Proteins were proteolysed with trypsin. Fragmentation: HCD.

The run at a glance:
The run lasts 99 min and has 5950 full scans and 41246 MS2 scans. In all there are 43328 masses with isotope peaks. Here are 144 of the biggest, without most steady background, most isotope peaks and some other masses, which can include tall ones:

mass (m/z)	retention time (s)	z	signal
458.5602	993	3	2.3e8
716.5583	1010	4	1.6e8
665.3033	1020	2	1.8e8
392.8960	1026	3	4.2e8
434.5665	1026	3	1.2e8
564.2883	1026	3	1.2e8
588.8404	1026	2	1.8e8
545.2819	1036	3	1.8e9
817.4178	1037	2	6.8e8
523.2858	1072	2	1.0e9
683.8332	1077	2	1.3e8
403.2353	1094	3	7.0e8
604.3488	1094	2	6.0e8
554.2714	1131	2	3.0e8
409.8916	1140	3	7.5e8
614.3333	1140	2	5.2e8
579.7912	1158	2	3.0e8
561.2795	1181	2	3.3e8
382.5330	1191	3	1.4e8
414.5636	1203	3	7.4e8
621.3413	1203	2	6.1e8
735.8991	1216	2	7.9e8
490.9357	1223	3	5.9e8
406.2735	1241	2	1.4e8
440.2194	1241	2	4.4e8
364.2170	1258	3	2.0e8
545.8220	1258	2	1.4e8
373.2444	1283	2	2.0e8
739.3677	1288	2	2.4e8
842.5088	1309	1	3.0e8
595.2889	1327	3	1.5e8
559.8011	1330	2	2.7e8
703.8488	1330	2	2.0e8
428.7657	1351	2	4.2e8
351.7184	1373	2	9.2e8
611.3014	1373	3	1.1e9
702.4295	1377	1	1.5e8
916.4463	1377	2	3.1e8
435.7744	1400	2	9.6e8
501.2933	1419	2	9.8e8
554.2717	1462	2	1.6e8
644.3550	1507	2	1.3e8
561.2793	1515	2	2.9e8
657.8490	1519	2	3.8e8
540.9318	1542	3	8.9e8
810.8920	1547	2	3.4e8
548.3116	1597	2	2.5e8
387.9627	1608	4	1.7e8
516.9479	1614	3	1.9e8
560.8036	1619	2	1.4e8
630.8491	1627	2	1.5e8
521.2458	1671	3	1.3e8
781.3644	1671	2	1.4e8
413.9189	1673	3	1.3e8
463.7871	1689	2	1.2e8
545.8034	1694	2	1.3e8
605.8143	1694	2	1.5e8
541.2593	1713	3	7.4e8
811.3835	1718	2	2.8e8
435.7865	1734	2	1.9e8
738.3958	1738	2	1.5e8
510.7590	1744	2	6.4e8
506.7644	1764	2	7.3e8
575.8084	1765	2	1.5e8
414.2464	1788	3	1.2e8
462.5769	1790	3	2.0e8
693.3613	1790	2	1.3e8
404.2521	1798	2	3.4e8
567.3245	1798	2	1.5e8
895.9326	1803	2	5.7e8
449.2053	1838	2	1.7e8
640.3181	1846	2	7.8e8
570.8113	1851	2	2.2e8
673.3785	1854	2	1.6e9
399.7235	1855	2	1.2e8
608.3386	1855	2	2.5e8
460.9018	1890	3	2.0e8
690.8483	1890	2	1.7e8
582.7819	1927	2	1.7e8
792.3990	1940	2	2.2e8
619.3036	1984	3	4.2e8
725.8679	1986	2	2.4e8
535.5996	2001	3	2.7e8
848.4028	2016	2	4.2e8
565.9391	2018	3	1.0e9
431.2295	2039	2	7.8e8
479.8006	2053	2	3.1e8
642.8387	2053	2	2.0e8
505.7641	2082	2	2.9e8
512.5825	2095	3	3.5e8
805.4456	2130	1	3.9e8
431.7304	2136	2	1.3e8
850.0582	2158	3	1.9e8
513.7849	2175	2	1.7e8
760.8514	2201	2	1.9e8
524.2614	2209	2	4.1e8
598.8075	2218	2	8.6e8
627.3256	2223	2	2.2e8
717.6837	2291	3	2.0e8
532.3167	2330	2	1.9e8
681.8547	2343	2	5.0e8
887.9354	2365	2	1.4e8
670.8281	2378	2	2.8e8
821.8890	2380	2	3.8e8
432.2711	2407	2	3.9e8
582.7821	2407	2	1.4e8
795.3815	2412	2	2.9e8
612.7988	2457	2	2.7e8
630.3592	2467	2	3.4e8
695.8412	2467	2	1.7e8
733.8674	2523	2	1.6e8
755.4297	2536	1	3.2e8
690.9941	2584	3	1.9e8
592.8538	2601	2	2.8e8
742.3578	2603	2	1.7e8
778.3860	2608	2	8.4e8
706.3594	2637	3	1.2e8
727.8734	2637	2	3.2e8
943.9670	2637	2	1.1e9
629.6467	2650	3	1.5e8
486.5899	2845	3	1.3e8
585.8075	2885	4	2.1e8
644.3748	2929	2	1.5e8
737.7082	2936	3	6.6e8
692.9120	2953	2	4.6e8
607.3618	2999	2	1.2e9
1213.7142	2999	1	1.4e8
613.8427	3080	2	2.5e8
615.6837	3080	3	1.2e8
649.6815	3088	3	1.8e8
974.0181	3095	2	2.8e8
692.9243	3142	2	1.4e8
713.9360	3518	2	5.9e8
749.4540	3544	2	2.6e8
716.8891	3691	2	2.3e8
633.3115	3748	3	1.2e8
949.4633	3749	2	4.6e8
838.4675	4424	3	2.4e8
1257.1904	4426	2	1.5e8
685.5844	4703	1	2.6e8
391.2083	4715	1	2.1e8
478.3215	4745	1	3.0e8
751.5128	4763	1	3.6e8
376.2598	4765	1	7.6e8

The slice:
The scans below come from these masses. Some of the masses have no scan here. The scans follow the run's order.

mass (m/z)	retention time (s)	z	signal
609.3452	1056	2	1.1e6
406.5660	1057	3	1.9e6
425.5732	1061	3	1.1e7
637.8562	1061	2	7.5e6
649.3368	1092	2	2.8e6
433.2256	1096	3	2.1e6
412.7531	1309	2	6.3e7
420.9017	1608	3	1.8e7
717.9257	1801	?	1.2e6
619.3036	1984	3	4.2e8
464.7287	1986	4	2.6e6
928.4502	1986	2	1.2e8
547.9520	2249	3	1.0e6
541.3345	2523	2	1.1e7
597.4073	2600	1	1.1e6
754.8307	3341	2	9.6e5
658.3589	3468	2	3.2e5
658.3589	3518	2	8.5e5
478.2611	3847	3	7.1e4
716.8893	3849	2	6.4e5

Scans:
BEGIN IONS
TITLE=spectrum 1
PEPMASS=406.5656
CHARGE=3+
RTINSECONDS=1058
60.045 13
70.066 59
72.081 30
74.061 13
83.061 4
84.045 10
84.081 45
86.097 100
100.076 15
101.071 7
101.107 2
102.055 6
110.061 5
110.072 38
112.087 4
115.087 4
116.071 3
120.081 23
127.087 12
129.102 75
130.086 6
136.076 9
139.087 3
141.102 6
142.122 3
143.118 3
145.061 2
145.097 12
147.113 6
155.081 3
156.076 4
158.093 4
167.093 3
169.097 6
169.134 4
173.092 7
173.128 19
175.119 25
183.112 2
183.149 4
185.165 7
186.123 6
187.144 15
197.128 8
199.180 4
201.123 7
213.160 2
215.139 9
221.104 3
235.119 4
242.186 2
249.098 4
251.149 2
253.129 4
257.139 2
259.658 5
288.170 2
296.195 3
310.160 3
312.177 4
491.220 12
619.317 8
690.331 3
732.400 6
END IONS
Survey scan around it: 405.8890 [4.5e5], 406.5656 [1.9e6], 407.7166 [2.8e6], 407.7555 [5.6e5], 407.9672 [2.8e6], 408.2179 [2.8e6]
Proposed sequence: ATLTVLKSNDR (confidence 98%)
Ions assigned:
immonium L/I	86.097
immonium K-NH3	84.081
immonium V	72.081
y1	175.119
immonium T	74.061
immonium S	60.045
a2	145.097
y4	491.220
y5	619.317
b2	173.092
y6	732.400
y1-NH3	158.093
immonium R-NH3	112.087
b2-H2O	155.081
y5^2	310.160
immonium K	101.107

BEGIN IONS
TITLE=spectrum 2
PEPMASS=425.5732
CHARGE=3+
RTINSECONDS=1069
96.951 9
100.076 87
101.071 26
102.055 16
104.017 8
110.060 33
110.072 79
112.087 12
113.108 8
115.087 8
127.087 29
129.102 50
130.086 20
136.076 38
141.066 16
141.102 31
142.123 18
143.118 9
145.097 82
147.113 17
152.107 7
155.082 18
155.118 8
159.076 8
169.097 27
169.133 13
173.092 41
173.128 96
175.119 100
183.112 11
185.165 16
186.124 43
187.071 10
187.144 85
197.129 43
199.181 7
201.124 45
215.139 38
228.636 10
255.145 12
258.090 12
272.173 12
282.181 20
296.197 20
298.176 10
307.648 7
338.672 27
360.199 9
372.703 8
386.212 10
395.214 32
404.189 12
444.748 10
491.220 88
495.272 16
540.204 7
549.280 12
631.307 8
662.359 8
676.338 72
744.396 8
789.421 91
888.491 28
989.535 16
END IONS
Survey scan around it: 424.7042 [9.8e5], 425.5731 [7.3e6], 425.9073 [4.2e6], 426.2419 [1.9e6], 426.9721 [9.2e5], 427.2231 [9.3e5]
Against scan 1, this peptide measures about 57.02 Da heavier. Shared peaks include scan 1's b2, y1 and y4. Moved by the same mass, divided by the ion's charge: scan 1's y5 to 676.338, y5^2 to 338.672, y6 to 789.421.
Proposed sequence: ATLTVLK(cam)SNDR (confidence 90%)
Ions assigned:
y1	175.119
y6	789.421
y4	491.220
a2	145.097
y5	676.338
b2	173.092
y6^2	395.214
y7	888.491
y5^2	338.672
b2-H2O	155.082
y8^2	495.272
y8	989.535
y3	404.189
immonium R-NH3	112.087
y6-H2O^2	386.212
y7^2	444.748

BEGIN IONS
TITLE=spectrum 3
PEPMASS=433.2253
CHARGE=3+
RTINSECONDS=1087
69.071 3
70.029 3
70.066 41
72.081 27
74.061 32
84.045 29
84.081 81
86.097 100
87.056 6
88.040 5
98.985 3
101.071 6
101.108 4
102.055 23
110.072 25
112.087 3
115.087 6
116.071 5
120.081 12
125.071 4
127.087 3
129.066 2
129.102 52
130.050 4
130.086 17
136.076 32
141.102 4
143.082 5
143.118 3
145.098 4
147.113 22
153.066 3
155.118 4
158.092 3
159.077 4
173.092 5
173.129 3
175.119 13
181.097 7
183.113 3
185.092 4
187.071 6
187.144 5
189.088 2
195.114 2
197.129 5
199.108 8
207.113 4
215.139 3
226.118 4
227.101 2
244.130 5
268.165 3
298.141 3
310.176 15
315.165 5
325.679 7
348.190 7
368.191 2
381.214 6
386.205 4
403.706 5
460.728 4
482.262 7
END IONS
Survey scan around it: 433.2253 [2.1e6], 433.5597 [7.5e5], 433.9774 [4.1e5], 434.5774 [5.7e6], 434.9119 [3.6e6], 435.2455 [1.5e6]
Proposed sequence: KDAAESTLTAYK (confidence 99%)
Ions assigned:
immonium L/I	86.097
immonium K-NH3	84.081
y1-H2O	129.102
y1^2	74.061
immonium Y	136.076
immonium E-H2O	84.045
immonium E	102.055
y1	147.113
y1-NH3	130.086
y2	310.176
y4	482.262
y3	381.214
b2	244.130
immonium D	88.040
b3	315.165
a1	101.108
b2-H2O	226.118
b4	386.205
b4-NH3^2	185.092
b3-NH3	298.141
b2-NH3	227.101
b4-H2O	368.191

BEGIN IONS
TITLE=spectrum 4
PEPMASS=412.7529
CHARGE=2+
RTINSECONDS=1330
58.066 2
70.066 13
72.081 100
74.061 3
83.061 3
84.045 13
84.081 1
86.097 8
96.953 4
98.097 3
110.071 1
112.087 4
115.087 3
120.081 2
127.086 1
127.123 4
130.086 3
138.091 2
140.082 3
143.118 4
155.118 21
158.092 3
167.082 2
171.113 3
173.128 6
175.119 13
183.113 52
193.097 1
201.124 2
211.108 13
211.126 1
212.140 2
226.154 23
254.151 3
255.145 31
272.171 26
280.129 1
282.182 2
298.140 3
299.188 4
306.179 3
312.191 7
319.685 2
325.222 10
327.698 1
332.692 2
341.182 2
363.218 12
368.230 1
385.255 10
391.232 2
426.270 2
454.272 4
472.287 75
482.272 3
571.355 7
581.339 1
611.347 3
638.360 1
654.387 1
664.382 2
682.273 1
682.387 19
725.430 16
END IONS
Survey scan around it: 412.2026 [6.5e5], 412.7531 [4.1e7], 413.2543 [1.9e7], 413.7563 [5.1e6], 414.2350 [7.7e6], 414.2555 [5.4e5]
Proposed sequence: KPVEVPR (confidence 80%); PKVEVPR (confidence 10%); PKDLPVR (confidence 5%)
Ions assigned for the first candidate:
immonium V	72.081
y2-NH3	255.145
y2	272.171
b2	226.154
immonium E-H2O	84.045
immonium P	70.066
y1	175.119
b3	325.222
immonium R-NH3	112.087
y4-H2O	482.272
y1-NH3	158.092
y5-H2O	581.339
immonium K-NH3	84.081

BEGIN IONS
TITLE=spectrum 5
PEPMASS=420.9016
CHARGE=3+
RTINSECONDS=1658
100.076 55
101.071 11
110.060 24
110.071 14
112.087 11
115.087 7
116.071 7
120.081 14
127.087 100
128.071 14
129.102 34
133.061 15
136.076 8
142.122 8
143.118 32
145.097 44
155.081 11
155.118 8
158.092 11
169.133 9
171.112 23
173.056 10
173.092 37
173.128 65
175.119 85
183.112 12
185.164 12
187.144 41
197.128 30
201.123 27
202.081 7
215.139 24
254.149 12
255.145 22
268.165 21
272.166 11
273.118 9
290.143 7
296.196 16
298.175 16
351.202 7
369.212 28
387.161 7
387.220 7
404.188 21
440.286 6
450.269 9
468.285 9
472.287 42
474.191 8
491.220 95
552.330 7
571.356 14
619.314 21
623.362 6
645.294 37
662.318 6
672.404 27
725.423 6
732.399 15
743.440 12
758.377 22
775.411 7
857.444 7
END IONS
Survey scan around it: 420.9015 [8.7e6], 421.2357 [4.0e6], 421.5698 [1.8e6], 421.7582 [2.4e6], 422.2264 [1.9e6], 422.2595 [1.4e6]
Compared with scan 2, this peptide measures about 14.01 Da lighter. Shared peaks include scan 2's b2, y1, y3 and y4. Shifted by that mass: that scan's y5 to 662.318, y6 to 775.411.
Proposed sequence: ATLTVLK(carb)SNDR (confidence 90%)
Ions assigned:
y4	491.220
y1	175.119
a2	145.097
b2	173.092
y5-NH3	645.294
b4-H2O	369.212
y6-NH3	758.377
b3-H2O	268.165
y3	404.188
y1-NH3	158.092
immonium R-NH3	112.087
b2-H2O	155.081
b5-H2O	468.285
y2-NH3	273.118
y4-NH3	474.191
y3-NH3	387.161
y2	290.143
y7-NH3	857.444
y6	775.411
b4	387.220
y5	662.318

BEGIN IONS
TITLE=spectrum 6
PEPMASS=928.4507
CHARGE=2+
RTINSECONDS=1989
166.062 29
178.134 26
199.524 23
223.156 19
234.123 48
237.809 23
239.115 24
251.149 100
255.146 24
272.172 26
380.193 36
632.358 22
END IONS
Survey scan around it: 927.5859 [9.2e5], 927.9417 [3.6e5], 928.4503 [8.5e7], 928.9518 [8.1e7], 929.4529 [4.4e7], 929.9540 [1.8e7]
Proposed sequence: LHEDLAGSSQADVFNPR (confidence 90%)
Ions assigned:
b2	251.149
b3	380.193
y2	272.172
y2-NH3	255.146
y5	632.358
a2	223.156

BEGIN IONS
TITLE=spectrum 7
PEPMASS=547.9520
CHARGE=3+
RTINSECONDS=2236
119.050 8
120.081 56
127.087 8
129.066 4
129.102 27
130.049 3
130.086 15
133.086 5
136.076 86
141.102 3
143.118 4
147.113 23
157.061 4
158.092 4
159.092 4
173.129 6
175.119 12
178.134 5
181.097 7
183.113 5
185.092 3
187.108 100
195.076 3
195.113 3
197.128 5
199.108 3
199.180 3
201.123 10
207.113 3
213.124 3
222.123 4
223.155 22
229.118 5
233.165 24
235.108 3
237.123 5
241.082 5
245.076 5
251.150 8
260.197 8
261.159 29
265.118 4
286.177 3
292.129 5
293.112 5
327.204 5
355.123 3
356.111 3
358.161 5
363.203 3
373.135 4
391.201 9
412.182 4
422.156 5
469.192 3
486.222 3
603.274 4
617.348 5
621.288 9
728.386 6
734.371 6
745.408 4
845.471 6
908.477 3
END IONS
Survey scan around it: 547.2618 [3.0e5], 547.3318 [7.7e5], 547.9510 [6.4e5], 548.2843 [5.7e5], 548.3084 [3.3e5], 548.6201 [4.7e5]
Proposed sequence: KAYEEIYQEDLIK (confidence 99%)
Ions assigned:
immonium Y	136.076
y1-H2O	129.102
y1	147.113
y1-NH3	130.086
b5	621.288
y2	260.197
b6	734.371
y6-NH3	728.386
internal EDL	358.161
y5	617.348
internal YEE	422.156
b2-NH3	183.113
internal QED	373.135
y6	745.408
b5-H2O	603.274
internal QED-H2O	355.123
internal QEDL	486.222
y7	908.477
b3	363.203

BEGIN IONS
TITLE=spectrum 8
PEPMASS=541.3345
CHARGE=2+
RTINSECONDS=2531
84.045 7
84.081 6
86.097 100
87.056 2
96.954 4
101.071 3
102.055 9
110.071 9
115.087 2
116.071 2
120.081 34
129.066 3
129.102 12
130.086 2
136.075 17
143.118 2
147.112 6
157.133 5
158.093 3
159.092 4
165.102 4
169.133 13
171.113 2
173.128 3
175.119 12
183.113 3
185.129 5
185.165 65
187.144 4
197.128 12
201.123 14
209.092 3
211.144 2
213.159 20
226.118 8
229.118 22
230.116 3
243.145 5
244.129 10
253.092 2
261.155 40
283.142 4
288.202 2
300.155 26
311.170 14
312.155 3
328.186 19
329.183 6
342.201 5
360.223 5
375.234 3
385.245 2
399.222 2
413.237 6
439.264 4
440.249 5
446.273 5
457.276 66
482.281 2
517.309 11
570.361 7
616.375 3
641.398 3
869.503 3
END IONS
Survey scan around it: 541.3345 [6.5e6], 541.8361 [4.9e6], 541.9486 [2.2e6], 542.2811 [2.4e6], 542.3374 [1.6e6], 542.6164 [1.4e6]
Proposed sequence: VLDLAIPVNK (confidence 99%)
Ions assigned:
immonium L/I	86.097
y4	457.276
a2	185.165
y2	261.155
internal DLA	300.155
internal LD	229.118
b2	213.159
b3	328.186
internal PVN	311.170
internal LD-CO	201.123
internal PV-CO	169.133
internal PV	197.128
y1-H2O	129.102
y2-NH3	244.129
y5	570.361
immonium K-NH3	84.081
y1	147.112
internal LDLA	413.237
y4-NH3	440.249
internal LA	185.129
y2-H2O	243.145
internal LDL	342.201
y3	360.223
internal LA-CO	157.133
y4-H2O	439.264
y6	641.398
y8	869.503
immonium N	87.056
y1-NH3	130.086
internal IP	211.144

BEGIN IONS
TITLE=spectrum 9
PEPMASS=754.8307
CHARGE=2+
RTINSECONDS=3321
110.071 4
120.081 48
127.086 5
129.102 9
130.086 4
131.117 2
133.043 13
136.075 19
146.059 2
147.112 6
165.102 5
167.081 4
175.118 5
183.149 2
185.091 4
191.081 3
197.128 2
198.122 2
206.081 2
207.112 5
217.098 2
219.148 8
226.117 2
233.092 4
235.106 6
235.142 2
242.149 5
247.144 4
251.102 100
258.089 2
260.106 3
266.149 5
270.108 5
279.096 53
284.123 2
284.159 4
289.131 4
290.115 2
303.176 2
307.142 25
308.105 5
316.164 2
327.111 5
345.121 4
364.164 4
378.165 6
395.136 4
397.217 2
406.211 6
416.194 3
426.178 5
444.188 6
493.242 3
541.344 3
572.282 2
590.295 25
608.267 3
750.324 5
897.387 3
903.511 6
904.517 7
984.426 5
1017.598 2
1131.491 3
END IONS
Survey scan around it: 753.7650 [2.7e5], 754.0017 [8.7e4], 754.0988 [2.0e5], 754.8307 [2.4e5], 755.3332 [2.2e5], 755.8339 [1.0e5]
Proposed sequence: DYVFSFC(cam)PSVC(cam)K (confidence 99%)
Ions assigned:
a2	251.102
b2	279.096
immonium F	120.081
y2	307.142
y5	590.295
immonium Y	136.075
immonium C(cam)	133.043
y1-H2O	129.102
internal VF-CO	219.148
y3	406.211
b3	378.165
internal FS	235.106
y1	147.112
internal C(cam)PSV	444.188
y6	750.324
internal PSV-H2O	266.149
internal FC(cam)	308.105
y8	984.426
internal C(cam)PS-H2O	327.111
internal FS-CO	207.112
internal VF	247.144
internal PS	185.091
y2-H2O	289.131
internal C(cam)PS	345.121
internal PSV	284.159
internal SFC(cam)	395.136
y1-NH3	130.086
internal PS-H2O	167.081
y9	1131.491
y7	897.387
y4	493.242
internal VC(cam)	260.106
y2-NH3	290.115
y5-H2O	572.282
internal FS-H2O	217.098
internal C(cam)P	258.089

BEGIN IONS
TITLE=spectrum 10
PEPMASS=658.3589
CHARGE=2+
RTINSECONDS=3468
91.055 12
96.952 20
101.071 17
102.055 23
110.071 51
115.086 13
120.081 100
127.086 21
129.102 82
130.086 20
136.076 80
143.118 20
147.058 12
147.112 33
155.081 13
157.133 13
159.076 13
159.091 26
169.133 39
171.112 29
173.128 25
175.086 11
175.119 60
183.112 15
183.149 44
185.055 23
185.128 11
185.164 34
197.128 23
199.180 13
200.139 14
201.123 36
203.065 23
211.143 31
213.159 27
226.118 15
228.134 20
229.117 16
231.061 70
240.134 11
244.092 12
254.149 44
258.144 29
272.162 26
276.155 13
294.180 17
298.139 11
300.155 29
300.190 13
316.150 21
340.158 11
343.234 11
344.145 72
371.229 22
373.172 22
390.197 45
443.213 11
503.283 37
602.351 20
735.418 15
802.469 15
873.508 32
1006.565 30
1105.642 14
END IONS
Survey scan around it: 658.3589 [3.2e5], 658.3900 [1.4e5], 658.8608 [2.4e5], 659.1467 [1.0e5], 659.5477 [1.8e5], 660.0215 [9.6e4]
Proposed sequence: DDLVASLVLNEK (confidence 99%)
Ions assigned:
y1-H2O	129.102
b3	344.145
b2	231.061
y3	390.197
internal ASL-H2O	254.149
y4	503.283
y1	147.112
y8	873.508
y2-H2O	258.144
internal ASL	272.162
immonium E	102.055
a2	203.065
internal LVAS	371.229
y3-NH3	373.172
a3	316.150
y5	602.351
y1-NH3	130.086
y7	802.469
internal SLV	300.190
y2	276.155
b4	443.213

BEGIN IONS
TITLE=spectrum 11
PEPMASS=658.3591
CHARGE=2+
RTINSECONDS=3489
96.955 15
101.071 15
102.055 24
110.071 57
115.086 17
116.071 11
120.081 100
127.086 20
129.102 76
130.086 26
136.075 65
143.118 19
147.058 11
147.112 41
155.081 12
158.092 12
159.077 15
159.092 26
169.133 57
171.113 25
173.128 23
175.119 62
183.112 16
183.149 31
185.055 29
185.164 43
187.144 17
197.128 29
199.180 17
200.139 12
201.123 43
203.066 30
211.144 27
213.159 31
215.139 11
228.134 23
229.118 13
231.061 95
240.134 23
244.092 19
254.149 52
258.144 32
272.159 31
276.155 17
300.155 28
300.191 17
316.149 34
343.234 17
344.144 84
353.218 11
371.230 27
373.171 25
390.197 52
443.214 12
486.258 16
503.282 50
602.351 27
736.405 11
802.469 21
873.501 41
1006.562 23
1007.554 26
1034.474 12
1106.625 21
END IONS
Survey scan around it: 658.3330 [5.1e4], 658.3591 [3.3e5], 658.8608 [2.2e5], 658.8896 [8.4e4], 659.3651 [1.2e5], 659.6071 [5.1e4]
The same precursor as scan 10 and at about the same time. Recurring here: that scan's b4, y1, y2, y3, y4, y5, y7 and y8.
Proposed sequence: DDLVASLVLNEK (confidence 99%)
Ions assigned:
b2	231.061
b3	344.144
y1-H2O	129.102
internal ASL-H2O	254.149
y3	390.197
y4	503.282
y8	873.501
y1	147.112
a3	316.149
y2-H2O	258.144
internal ASL	272.159
a2	203.066
internal LVAS	371.230
y5	602.351
y1-NH3	130.086
y3-NH3	373.171
immonium E	102.055
y7	802.469
y2	276.155
internal SLV	300.191
y4-NH3	486.258
b4	443.214

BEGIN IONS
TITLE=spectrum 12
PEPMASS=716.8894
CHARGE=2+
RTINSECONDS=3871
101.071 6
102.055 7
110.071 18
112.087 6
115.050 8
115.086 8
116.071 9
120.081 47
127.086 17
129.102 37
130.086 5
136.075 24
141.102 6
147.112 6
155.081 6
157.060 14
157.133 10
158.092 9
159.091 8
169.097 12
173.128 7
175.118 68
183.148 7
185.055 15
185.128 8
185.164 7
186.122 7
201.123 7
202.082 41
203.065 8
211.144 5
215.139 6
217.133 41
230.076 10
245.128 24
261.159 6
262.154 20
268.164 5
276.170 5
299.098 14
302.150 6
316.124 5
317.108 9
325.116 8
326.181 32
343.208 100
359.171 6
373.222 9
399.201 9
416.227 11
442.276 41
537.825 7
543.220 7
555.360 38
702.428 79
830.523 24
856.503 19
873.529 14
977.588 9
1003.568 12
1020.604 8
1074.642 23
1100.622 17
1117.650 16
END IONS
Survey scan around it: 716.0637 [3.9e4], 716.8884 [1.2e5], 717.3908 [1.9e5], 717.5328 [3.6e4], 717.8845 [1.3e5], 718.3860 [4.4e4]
Proposed sequence: SNNPFK(carb)FLVPAR (confidence 90%)
Ions assigned:
y3	343.208
y6	702.428
y1	175.118
immonium F	120.081
y4	442.276
internal PF-CO	217.133
b2	202.082
y5	555.360
y3-NH3	326.181
internal PF	245.128
y7-NH3	856.503
y9-NH3	1100.622
y9	1117.650
b2-NH3	185.055
b3-NH3	299.098
y7	873.529
internal PA	169.097
y8-NH3	1003.568
internal PFK(carb)	416.227
y1-NH3	158.092
y8	1020.604
b5-NH3	543.220
immonium R-NH3	112.087
internal PA-CO	141.102
internal FL	261.159
internal NPF	359.171
internal VPA	268.164
b3	316.124

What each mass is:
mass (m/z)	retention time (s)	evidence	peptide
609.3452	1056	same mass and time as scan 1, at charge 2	ATLTVLKSNDR
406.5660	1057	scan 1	ATLTVLKSNDR
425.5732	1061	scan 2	ATLTVLK(cam)SNDR
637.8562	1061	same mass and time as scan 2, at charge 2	ATLTVLK(cam)SNDR
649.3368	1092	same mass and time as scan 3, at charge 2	KDAAESTLTAYK
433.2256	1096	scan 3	KDAAESTLTAYK
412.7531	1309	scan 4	KPVEVPR (uncertain)
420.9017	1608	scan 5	ATLTVLK(carb)SNDR
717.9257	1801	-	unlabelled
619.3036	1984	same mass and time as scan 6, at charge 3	LHEDLAGSSQADVFNPR
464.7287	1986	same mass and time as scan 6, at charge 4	LHEDLAGSSQADVFNPR
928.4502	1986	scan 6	LHEDLAGSSQADVFNPR
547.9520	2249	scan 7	KAYEEIYQEDLIK
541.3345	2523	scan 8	VLDLAIPVNK
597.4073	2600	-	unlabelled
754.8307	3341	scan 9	DYVFSFC(cam)PSVC(cam)K
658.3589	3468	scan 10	DDLVASLVLNEK
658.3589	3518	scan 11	DDLVASLVLNEK
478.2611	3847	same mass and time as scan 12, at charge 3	SNNPFK(carb)FLVPAR
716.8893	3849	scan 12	SNNPFK(carb)FLVPAR